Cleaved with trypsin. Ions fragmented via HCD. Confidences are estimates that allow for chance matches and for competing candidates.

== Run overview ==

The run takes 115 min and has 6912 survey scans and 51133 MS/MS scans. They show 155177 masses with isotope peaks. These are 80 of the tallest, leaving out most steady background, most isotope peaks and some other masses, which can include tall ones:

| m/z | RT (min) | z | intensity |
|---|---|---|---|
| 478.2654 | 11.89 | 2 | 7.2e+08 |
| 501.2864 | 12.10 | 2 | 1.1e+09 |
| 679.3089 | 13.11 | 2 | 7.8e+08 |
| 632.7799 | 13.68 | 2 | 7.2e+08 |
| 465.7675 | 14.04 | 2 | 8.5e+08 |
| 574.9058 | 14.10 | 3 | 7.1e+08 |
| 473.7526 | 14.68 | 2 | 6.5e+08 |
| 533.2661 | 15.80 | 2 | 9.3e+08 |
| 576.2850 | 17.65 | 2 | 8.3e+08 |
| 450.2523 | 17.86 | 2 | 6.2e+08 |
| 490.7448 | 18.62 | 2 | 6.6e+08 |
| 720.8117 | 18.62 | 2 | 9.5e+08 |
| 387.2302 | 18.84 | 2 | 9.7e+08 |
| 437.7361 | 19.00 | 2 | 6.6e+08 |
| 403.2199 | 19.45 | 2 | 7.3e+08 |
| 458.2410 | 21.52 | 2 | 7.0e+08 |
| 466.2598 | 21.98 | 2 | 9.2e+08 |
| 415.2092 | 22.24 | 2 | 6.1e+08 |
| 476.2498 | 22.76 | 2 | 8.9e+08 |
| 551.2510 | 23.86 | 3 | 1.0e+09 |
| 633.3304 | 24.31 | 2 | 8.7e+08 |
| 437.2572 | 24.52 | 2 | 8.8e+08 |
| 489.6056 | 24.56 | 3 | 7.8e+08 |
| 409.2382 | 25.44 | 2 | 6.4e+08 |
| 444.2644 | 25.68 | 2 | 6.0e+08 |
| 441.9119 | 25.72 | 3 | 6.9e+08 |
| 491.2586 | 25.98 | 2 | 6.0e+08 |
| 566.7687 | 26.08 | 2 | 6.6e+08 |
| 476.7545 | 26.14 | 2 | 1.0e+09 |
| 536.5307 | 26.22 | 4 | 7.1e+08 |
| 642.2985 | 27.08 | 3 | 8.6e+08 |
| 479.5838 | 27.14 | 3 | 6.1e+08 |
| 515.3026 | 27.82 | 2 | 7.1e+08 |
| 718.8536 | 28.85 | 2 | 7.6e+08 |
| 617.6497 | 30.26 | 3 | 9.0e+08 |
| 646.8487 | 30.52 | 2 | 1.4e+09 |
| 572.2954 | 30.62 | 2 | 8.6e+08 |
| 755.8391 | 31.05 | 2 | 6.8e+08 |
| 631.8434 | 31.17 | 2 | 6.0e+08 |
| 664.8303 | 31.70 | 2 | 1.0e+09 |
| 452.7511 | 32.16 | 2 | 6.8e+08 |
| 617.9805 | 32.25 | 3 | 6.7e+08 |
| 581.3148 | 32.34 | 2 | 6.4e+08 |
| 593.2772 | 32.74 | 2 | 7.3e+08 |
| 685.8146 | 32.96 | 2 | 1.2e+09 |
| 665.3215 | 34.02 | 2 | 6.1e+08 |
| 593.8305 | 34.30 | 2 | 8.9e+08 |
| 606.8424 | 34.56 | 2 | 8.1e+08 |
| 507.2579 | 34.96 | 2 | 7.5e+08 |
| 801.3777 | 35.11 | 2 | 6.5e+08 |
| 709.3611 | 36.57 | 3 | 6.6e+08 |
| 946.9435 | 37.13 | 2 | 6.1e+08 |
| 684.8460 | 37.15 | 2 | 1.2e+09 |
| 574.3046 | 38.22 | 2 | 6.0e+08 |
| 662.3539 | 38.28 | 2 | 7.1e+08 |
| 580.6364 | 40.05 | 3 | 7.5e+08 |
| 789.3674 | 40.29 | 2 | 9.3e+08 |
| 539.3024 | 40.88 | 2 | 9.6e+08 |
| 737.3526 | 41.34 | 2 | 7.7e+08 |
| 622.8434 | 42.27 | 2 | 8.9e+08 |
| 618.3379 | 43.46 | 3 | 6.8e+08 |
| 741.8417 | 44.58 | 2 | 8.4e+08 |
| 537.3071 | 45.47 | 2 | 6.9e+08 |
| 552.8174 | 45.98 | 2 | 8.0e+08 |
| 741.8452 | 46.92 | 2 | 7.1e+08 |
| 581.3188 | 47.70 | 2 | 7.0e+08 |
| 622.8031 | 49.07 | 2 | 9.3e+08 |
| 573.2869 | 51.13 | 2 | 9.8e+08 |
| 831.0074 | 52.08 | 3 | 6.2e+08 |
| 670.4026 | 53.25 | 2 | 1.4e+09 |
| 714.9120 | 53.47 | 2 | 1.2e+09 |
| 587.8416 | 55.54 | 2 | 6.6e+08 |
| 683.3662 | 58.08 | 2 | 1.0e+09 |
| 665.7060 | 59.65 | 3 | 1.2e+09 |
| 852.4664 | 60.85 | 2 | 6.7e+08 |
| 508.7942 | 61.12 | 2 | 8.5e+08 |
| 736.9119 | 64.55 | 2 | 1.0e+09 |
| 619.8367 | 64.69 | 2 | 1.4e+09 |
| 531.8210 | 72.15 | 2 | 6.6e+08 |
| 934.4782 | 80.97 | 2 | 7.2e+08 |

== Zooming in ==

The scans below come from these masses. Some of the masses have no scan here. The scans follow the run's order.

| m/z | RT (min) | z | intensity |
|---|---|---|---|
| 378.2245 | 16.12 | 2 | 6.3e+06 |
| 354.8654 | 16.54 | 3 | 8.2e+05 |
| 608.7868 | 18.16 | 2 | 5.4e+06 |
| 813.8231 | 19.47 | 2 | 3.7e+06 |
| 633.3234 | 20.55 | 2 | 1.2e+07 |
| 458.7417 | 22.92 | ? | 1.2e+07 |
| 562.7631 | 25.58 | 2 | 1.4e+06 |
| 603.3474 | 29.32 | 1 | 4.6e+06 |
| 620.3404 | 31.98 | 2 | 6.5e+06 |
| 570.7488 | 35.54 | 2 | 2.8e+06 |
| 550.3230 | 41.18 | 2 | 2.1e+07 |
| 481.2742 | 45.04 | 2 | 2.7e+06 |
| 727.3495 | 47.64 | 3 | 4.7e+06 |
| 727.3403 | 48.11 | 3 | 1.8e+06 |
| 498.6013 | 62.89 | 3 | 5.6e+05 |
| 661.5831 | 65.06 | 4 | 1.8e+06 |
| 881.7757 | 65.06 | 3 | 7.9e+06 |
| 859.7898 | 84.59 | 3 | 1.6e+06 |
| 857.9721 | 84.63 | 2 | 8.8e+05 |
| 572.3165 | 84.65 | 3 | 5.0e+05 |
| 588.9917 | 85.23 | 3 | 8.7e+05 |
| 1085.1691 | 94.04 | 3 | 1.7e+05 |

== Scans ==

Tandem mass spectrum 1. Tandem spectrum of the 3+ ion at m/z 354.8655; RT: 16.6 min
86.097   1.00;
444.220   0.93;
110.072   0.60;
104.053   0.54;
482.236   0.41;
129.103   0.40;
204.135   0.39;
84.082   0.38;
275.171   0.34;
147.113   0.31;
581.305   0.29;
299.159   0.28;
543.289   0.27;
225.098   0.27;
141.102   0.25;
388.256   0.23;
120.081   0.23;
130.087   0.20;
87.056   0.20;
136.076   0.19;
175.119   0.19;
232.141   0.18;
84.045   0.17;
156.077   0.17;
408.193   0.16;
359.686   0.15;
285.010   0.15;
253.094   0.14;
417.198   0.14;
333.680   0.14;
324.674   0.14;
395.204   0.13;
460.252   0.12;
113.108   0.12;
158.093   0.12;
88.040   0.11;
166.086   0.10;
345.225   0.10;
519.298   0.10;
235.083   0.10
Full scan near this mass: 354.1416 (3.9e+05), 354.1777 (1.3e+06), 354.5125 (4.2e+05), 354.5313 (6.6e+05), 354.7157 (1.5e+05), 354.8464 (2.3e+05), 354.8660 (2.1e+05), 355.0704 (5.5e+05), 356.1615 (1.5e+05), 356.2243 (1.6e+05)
Peak annotations:
m/z 147.113: y1
m/z 204.135: y2
m/z 275.171: y3
m/z 388.256: y4
m/z 519.298: y5
m/z 444.220: b4
m/z 543.289: b5
m/z 129.103: y1-H2O
m/z 130.087: y1-NH3
m/z 84.082: immonium K-NH3
m/z 86.097: immonium L/I
m/z 88.040: immonium D
m/z 104.053: immonium M
Best candidate: RATDVMLAGK with an M+1 precursor
Match confidence: 99%

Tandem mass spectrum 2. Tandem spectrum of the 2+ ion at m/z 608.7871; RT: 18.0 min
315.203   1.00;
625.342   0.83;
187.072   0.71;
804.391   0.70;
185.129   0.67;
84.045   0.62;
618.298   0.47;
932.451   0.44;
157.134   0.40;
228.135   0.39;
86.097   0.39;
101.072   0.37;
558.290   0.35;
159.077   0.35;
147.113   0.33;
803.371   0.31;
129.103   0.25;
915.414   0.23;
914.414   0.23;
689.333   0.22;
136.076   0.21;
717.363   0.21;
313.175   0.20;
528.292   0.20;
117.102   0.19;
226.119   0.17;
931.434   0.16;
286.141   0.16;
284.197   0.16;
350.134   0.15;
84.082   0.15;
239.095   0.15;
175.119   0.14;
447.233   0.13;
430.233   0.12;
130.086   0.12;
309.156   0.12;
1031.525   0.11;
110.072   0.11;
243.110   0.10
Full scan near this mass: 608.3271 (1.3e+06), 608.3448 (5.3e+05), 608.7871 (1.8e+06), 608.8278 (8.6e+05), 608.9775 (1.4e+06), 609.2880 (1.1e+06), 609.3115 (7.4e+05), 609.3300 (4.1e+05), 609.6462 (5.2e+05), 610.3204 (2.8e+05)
Peak annotations:
m/z 147.113: y1
m/z 315.203: y3
m/z 430.233: y4
m/z 558.290: y6
m/z 689.333: y7
m/z 803.371: y8
m/z 931.434: y9
m/z 187.072: b2
m/z 286.141: b3
m/z 129.103: y1-H2O
m/z 130.086: y1-NH3
m/z 914.414: y9-NH3
m/z 159.077: a2
m/z 84.045: immonium Q-NH3
m/z 84.082: immonium K-NH3
m/z 101.072: immonium Q
m/z 915.414: y9-NH3 iso1
Best candidate: DAVQNMGADPAK
Match confidence: 99%

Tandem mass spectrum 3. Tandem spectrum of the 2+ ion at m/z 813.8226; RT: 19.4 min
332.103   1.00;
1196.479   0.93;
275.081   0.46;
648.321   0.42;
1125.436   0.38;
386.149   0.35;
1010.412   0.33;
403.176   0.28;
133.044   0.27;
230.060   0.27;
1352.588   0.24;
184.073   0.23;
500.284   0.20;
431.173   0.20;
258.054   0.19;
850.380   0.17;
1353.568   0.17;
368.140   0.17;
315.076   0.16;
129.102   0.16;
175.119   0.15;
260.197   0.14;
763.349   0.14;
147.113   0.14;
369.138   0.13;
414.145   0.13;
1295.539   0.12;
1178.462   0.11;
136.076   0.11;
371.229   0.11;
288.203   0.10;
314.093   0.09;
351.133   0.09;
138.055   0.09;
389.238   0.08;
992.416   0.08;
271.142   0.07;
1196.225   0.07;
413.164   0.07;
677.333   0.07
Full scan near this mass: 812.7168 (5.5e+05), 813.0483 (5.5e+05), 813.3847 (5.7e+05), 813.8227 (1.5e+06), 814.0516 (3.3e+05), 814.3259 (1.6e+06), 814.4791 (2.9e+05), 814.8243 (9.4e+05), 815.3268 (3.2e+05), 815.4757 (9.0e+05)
Peak annotations:
m/z 147.113: y1
m/z 260.197: y2
m/z 389.238: y3
m/z 648.321: y6
m/z 763.349: y7
m/z 850.380: y8
m/z 1010.412: y9
m/z 1125.436: y10
m/z 1196.479: y11
m/z 1295.539: y12
m/z 275.081: b2
m/z 332.103: b3
m/z 431.173: b4
m/z 129.102: y1-H2O
m/z 371.229: y3-H2O
m/z 1178.462: y11-H2O
m/z 258.054: b2-NH3
m/z 314.093: b3-H2O
m/z 315.076: b3-NH3
m/z 413.164: b4-H2O
m/z 414.145: b4-NH3
m/z 133.044: a1
m/z 403.176: a4
m/z 271.142: int(NGV)
Best candidate: C(+57.02)NGVADC(+57.02)SDGSDELK
Match confidence: 99%

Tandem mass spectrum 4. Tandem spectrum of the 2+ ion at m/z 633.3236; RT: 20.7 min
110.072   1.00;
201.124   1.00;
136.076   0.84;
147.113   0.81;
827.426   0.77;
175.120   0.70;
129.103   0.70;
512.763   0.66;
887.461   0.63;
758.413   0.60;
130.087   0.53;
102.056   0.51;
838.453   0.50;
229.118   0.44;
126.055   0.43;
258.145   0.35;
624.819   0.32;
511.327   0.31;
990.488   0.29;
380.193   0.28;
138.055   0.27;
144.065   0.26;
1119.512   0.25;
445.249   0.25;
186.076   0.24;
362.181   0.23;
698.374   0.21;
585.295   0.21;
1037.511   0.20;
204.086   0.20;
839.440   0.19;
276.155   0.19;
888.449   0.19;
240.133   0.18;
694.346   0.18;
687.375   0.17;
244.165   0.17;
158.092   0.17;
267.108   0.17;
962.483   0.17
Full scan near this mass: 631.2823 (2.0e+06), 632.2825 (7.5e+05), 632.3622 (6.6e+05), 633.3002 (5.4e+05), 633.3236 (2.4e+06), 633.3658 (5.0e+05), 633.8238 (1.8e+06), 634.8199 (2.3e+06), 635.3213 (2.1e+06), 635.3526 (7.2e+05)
Peak annotations:
m/z 147.113: y1
m/z 276.155: y2
m/z 585.295: b5
m/z 698.374: b6
m/z 827.426: b7
m/z 990.488: b8
m/z 1119.512: b9
m/z 129.103: y1-H2O
m/z 130.087: y1-NH3
m/z 258.145: y2-H2O
m/z 624.819: precursor-NH3++
m/z 102.056: immonium E
m/z 136.076: immonium Y
Best candidate: RAEEVLEYEK
Match confidence: 99%

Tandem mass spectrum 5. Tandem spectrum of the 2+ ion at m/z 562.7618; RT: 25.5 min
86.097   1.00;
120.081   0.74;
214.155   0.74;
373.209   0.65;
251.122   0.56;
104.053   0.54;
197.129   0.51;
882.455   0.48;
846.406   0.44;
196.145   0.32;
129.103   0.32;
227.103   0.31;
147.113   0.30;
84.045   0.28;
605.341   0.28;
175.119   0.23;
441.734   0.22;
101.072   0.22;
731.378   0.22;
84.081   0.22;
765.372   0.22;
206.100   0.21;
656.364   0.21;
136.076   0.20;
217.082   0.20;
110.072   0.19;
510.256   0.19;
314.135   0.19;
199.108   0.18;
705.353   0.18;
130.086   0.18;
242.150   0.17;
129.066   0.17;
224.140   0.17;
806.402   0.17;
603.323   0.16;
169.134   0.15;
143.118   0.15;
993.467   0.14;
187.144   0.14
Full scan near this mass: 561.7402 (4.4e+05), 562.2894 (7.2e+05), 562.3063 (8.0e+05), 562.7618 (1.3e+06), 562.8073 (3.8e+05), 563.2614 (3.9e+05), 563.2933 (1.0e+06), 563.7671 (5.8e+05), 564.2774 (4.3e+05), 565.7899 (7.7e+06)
Peak annotations:
m/z 175.119: y1
m/z 603.323: y5
m/z 731.378: y6
m/z 846.406: y7
m/z 993.467: y8
m/z 251.122: a2
m/z 84.045: immonium Q-NH3
m/z 86.097: immonium L/I
m/z 101.072: immonium Q
m/z 104.053: immonium M
m/z 120.081: immonium F
Best candidate: MFDQNLNSR
Match confidence: 90%

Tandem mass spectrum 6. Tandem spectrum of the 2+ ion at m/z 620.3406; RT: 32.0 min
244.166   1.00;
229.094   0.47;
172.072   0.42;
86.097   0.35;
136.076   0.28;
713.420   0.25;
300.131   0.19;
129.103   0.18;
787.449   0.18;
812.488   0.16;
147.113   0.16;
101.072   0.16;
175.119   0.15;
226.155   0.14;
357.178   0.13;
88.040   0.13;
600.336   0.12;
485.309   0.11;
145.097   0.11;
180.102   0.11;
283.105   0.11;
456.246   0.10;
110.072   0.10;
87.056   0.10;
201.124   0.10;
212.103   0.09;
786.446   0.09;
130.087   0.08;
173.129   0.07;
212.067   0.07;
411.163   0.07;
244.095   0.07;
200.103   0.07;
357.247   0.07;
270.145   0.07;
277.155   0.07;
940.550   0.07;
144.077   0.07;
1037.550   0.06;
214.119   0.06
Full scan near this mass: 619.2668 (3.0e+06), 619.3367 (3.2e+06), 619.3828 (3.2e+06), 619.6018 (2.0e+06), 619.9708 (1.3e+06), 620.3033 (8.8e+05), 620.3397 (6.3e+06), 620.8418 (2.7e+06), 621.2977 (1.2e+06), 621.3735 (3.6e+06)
Peak annotations:
m/z 147.113: y1
m/z 244.166: y2
m/z 357.247: y3
m/z 485.309: y5
m/z 600.336: y6
m/z 713.420: y7
m/z 812.488: y8
m/z 940.550: y9
m/z 172.072: b2
m/z 229.094: b3
m/z 300.131: b4
m/z 129.103: y1-H2O
m/z 130.087: y1-NH3
m/z 226.155: y2-H2O
m/z 212.067: b3-NH3
m/z 283.105: b4-NH3
m/z 411.163: b5-NH3
m/z 87.056: a1
m/z 144.077: a2
m/z 200.103: int(AQ)
m/z 244.095: int(DGA)
m/z 357.178: int(IDGA)
m/z 456.246: int(QVID)
m/z 86.097: immonium L/I
m/z 88.040: immonium D
m/z 101.072: immonium Q
Best candidate: NGGAQVIDGAIPK
Match confidence: 99%

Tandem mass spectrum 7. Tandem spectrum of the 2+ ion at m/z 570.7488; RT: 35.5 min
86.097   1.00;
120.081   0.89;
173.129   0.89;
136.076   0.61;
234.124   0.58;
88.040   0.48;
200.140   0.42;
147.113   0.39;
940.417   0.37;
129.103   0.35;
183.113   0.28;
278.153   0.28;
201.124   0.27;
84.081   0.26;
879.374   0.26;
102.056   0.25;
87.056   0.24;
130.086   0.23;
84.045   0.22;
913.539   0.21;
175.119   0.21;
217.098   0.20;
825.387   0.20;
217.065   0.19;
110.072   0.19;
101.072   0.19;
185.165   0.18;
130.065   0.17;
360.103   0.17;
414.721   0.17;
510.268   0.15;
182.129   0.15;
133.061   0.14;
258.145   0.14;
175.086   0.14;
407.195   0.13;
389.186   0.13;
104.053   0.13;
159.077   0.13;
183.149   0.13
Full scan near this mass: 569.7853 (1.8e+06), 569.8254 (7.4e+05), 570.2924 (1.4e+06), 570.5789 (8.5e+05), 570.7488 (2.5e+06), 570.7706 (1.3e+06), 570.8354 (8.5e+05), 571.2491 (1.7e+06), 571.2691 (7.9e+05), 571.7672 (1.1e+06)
Peak annotations:
m/z 147.113: y1
m/z 278.153: y2
m/z 407.195: y3
m/z 879.374: y7
m/z 129.103: y1-H2O
m/z 130.086: y1-NH3
m/z 389.186: y3-H2O
m/z 87.056: a1
m/z 234.124: a2
m/z 360.103: int(DED)
m/z 84.045: immonium E-H2O
m/z 84.081: immonium K-NH3
m/z 86.097: immonium L/I
m/z 88.040: immonium D
m/z 102.056: immonium E
m/z 104.053: immonium M
m/z 120.081: immonium F
Best candidate: NFDEDIEMK
Match confidence: 99%

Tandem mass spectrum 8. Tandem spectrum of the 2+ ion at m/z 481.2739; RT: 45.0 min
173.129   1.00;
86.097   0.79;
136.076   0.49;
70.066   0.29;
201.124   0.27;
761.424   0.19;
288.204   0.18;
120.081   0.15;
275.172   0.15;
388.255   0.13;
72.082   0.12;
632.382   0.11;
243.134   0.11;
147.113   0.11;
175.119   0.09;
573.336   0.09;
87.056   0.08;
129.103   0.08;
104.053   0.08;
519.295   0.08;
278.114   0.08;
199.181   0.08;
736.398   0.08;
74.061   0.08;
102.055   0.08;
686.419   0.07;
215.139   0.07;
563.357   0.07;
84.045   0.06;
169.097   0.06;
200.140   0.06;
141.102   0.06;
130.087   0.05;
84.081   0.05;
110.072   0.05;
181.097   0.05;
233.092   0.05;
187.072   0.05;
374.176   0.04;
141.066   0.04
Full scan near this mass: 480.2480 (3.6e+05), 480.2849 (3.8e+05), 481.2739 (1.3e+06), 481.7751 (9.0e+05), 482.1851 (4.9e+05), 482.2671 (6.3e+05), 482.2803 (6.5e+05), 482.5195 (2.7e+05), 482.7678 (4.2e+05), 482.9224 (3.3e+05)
Peak annotations:
m/z 147.113: y1
m/z 275.172: y3
m/z 388.255: y4
m/z 519.295: y5
m/z 632.382: y6
m/z 761.424: y7
m/z 201.124: b2
m/z 129.103: y1-H2O
m/z 130.087: y1-NH3
m/z 200.140: y2-H2O
m/z 173.129: a2
m/z 215.139: int(LE-CO)
m/z 243.134: int(LE)
m/z 374.176: int(ELM)
m/z 84.045: immonium E-H2O
m/z 84.081: immonium K-NH3
m/z 86.097: immonium L/I
m/z 102.055: immonium E
m/z 104.053: immonium M
Best candidate: SLELMLGAK
Match confidence: 99%

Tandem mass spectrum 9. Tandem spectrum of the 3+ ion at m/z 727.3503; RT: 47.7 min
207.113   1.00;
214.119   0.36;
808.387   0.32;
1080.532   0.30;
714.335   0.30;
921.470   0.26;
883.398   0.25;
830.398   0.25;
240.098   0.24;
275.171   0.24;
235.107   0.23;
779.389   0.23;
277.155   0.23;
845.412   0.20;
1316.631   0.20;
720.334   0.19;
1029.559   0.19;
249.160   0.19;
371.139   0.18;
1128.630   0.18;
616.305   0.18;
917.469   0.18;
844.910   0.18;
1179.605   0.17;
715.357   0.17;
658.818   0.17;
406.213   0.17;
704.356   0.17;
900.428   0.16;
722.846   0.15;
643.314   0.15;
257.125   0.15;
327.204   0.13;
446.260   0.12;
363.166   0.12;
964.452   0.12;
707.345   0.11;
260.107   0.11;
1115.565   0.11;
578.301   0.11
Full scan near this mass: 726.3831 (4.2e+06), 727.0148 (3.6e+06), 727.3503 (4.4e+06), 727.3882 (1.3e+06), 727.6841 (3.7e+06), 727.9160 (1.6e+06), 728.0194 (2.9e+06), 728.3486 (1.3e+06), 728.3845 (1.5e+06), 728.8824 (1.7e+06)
Peak annotations:
m/z 275.171: y3
m/z 406.213: y4
m/z 578.301: y6
m/z 707.345: y7
m/z 808.387: y8
m/z 921.470: y9
m/z 1316.631: y13
m/z 658.818: y13++
m/z 722.846: y14++
m/z 779.389: y15++
m/z 844.910: y16++
m/z 235.107: b2
m/z 363.166: b3
m/z 714.335: y14-NH3++
m/z 900.428: y17-NH3++
m/z 964.452: y18-NH3++
m/z 207.113: a2
m/z 257.125: int(QQ)
m/z 260.107: int(QM)
m/z 845.412: y16++ iso1
Best candidate: SFQQMIQSNGHLTETAMGAK with an M+1 precursor
Match confidence: 99%

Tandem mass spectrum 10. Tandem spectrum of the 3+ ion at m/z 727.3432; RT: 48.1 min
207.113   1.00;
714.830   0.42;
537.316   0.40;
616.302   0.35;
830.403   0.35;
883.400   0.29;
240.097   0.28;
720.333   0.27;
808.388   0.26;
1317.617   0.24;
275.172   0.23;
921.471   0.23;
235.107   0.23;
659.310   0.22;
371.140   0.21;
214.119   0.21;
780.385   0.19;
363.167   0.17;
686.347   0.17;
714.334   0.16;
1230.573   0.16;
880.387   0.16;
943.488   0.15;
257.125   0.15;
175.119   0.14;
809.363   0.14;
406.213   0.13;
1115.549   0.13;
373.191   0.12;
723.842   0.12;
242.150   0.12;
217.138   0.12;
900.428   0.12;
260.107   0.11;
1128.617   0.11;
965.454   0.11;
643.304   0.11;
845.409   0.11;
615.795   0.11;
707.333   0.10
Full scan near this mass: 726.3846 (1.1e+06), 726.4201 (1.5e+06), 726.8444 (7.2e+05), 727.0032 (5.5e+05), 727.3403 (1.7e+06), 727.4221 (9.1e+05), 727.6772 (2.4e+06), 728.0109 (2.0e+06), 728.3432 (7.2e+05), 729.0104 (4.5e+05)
Peak annotations:
m/z 275.172: y3
m/z 406.213: y4
m/z 707.333: y7
m/z 808.388: y8
m/z 921.471: y9
m/z 1115.549: y11
m/z 1230.573: y12
m/z 615.795: y12++
m/z 1317.617: y13
m/z 659.310: y13++
m/z 845.409: y16++
m/z 235.107: b2
m/z 363.167: b3
m/z 714.334: y14-H2O++
m/z 714.830: y14-NH3++
m/z 900.428: y17-H2O++
m/z 207.113: a2
m/z 242.150: int(IQ)
m/z 257.125: int(QQ)
m/z 260.107: int(QM)
m/z 373.191: int(QMI)
Best candidate: SFQQMIQSN(+0.98)GHLTETAMGAK
Match confidence: 98%

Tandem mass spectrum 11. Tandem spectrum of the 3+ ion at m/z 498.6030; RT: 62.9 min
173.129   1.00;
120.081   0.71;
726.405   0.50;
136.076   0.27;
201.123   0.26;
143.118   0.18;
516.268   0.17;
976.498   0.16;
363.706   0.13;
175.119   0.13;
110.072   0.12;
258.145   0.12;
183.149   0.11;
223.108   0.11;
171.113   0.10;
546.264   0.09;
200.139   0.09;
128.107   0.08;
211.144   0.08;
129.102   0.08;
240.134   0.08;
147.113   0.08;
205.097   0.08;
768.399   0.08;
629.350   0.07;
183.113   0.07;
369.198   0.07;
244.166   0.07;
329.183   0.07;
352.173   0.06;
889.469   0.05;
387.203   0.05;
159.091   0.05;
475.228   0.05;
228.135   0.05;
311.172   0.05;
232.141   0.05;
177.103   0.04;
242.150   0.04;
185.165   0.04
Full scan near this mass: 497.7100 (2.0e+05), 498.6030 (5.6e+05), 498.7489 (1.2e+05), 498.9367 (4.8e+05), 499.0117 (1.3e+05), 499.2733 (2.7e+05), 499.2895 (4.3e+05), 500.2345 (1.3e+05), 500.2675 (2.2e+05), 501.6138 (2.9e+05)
Peak annotations:
m/z 175.119: y1
m/z 232.141: y2
m/z 369.198: y3
m/z 516.268: y4
m/z 629.350: y5
m/z 726.405: y6
m/z 363.706: y6++
m/z 889.469: y7
m/z 976.498: y8
m/z 201.123: b2
m/z 768.399: b7
m/z 352.173: y3-NH3
m/z 183.113: b2-H2O
m/z 387.203: b4-H2O
m/z 173.129: a2
m/z 143.118: int(GI-CO)
m/z 171.113: int(GI)
m/z 177.103: int(FG-CO)
m/z 183.149: int(PI-CO)
m/z 205.097: int(FG)
m/z 211.144: int(PI)
m/z 240.134: int(GIS-H2O)
m/z 258.145: int(GIS)
m/z 110.072: immonium H
m/z 120.081: immonium F
m/z 136.076: immonium Y
Best candidate: SIFGISYPIFHGR
Match confidence: 99%

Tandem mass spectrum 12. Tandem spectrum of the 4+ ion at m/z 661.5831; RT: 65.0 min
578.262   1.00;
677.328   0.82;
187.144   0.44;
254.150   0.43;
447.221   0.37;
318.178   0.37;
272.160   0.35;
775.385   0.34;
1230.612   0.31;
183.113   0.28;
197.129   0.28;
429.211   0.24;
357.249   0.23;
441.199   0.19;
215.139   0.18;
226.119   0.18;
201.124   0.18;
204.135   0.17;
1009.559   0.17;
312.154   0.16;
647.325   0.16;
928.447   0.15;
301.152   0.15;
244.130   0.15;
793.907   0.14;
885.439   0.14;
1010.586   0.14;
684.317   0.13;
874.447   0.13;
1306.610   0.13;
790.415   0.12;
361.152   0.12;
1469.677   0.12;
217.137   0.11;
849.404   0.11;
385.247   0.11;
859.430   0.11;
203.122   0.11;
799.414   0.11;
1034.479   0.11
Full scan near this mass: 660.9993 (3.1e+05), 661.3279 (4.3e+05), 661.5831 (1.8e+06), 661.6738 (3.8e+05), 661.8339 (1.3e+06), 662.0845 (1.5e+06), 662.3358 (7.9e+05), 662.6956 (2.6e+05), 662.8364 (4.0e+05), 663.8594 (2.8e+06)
Peak annotations:
m/z 204.135: y2
m/z 318.178: y3
m/z 447.221: y4
m/z 578.262: y5
m/z 677.328: y6
m/z 790.415: y7
m/z 1034.479: y9
m/z 1230.612: y11
m/z 793.907: y14++
m/z 859.430: y15++
m/z 201.124: b2
m/z 272.160: b3
m/z 385.247: b4
m/z 301.152: y3-NH3
m/z 429.211: y4-H2O
m/z 183.113: b2-H2O
m/z 254.150: b3-H2O
m/z 357.249: a4
m/z 197.129: int(PV)
m/z 244.130: int(DK)
m/z 312.154: int(PVD)
m/z 441.199: int(PVDE)
Best candidate: LSAIYGGTYMLDKPVDEIVMENGK
Match confidence: 99%

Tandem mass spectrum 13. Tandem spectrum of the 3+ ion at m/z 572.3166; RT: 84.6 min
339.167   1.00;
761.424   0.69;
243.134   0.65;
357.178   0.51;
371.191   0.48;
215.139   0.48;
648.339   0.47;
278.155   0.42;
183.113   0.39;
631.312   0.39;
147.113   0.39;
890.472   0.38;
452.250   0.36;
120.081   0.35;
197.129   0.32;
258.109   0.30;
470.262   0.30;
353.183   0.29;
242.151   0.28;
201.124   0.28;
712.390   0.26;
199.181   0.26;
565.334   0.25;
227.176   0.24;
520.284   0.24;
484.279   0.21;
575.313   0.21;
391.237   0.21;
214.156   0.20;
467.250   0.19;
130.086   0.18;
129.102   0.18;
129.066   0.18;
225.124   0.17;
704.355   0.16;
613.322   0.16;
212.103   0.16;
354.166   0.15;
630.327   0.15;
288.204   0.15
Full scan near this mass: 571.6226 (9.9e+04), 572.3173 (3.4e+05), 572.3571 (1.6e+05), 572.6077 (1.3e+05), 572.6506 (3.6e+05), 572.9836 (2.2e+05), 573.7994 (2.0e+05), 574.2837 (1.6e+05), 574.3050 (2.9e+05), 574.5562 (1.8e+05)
Peak annotations:
m/z 147.113: y1
m/z 278.155: y2
m/z 391.237: y3
m/z 520.284: y4
m/z 648.339: y5
m/z 761.424: y6
m/z 890.472: y7
m/z 357.178: b3
m/z 470.262: b4
m/z 712.390: b6
m/z 129.102: y1-H2O
m/z 130.086: y1-NH3
m/z 630.327: y5-H2O
m/z 631.312: y5-NH3
m/z 339.167: b3-H2O
m/z 452.250: b4-H2O
m/z 565.334: b5-H2O
m/z 201.124: a2
m/z 199.181: int(LL-CO)
m/z 214.156: int(QL-CO)
m/z 215.139: int(LE-CO)
m/z 225.124: int(LE-H2O)
m/z 227.176: int(LL)
m/z 242.151: int(QL)
m/z 243.134: int(LE)
m/z 258.109: int(QE)
m/z 353.183: int(EIQ-H2O)
m/z 371.191: int(EIQ)
m/z 484.279: int(QLLE)
Best candidate: EVQLLELEIQEIMK
Match confidence: 99%

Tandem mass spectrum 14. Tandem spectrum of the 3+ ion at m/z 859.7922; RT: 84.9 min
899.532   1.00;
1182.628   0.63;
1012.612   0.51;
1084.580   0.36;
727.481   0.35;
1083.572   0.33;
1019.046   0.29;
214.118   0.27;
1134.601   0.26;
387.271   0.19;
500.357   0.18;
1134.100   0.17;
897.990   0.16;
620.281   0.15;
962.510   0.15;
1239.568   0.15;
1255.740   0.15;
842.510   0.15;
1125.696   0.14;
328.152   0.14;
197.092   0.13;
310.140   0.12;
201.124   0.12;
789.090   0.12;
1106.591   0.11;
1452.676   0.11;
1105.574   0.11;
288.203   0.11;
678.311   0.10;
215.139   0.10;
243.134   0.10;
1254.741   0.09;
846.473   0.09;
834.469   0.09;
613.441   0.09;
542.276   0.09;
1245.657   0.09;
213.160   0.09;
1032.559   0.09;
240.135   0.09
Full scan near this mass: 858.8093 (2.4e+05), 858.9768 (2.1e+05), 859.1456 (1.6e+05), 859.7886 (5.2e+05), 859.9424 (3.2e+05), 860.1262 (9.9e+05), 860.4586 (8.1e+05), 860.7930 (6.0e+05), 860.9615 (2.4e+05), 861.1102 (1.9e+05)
Peak annotations:
m/z 288.203: y2
m/z 387.271: y3
m/z 500.357: y4
m/z 613.441: y5
m/z 727.481: y6
m/z 842.510: y7
m/z 899.532: y8
m/z 1012.612: y9
m/z 1125.696: y10
m/z 897.990: y15++
m/z 962.510: y16++
m/z 1019.046: y17++
m/z 1083.572: y18++
m/z 1134.100: y19++
m/z 1182.628: y20++
m/z 214.118: b2
m/z 1452.676: b12
m/z 197.092: b2-NH3
m/z 213.160: int(IV)
m/z 215.139: int(EL-CO)
m/z 243.134: int(EL)
m/z 310.140: int(PTE-H2O)
m/z 328.152: int(PTE)
m/z 1134.601: y19++ iso1
Best candidate: VNPTELEQYNIEILGDNLIVIR, carrying a sodium ion in place of a proton (+21.982 Da) at an undetermined site
Match confidence: 90%

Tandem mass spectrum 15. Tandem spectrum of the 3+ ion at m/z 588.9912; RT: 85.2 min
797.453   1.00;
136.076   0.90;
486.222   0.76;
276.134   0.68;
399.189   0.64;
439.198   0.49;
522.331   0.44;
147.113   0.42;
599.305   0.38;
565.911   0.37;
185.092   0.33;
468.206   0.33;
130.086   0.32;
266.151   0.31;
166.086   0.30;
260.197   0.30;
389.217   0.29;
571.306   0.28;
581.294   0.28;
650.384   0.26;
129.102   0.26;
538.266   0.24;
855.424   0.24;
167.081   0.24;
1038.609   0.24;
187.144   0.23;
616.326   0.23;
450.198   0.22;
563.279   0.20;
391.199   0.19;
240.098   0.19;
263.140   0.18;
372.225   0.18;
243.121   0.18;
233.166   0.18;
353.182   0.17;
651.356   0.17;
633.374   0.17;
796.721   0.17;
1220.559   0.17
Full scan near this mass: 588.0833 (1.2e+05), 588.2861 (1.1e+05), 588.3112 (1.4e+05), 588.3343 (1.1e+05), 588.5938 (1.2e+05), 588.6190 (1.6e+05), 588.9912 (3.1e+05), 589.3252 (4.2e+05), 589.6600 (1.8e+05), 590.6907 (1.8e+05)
Peak annotations: -
Best candidate: no reliable match

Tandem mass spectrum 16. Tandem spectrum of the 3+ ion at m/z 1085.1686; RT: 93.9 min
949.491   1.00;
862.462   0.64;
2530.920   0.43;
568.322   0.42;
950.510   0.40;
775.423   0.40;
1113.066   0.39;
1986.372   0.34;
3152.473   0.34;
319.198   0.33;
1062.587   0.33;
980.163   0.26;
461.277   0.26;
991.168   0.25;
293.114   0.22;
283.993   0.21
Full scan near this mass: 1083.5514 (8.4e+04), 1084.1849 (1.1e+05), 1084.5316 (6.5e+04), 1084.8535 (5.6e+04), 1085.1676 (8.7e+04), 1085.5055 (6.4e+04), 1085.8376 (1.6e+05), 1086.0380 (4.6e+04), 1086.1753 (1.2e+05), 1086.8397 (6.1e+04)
Peak annotations:
m/z 319.198: y3
m/z 461.277: y5
m/z 775.423: y9
m/z 862.462: y10
m/z 949.491: y11
m/z 1062.587: y12
m/z 293.114: int(YE)
Best candidate: FNVGEDC(+57.02)PLFDGLYEFC(+57.02)QLSSGGSLAAATK
Match confidence: 60%

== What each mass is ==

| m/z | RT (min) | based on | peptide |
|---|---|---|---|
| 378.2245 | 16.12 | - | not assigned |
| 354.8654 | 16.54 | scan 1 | RATDVMLAGK with an M+1 precursor |
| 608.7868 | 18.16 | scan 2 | DAVQNMGADPAK |
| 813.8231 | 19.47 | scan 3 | C(+57.02)NGVADC(+57.02)SDGSDELK |
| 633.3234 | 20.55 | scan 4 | RAEEVLEYEK |
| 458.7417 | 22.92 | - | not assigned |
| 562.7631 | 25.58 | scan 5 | MFDQNLNSR |
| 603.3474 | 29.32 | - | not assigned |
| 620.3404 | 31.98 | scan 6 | NGGAQVIDGAIPK |
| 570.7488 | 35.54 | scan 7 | NFDEDIEMK |
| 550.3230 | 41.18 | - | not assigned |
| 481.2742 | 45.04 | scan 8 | SLELMLGAK |
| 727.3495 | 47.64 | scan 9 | SFQQMIQSNGHLTETAMGAK with an M+1 precursor |
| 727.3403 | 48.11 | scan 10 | SFQQMIQSN(+0.98)GHLTETAMGAK |
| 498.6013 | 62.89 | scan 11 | SIFGISYPIFHGR |
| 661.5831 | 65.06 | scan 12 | LSAIYGGTYMLDKPVDEIVMENGK |
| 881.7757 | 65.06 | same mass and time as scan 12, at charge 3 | LSAIYGGTYMLDKPVDEIVMENGK |
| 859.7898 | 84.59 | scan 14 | VNPTELEQYNIEILGDNLIVIR + a sodium ion in place of a proton (+21.982 Da) (site open) |
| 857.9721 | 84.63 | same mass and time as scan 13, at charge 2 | EVQLLELEIQEIMK |
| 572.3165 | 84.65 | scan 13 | EVQLLELEIQEIMK |
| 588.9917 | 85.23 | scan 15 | not assigned |
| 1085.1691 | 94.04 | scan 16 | FNVGEDC(+57.02)PLFDGLYEFC(+57.02)QLSSGGSLAAATK (uncertain) |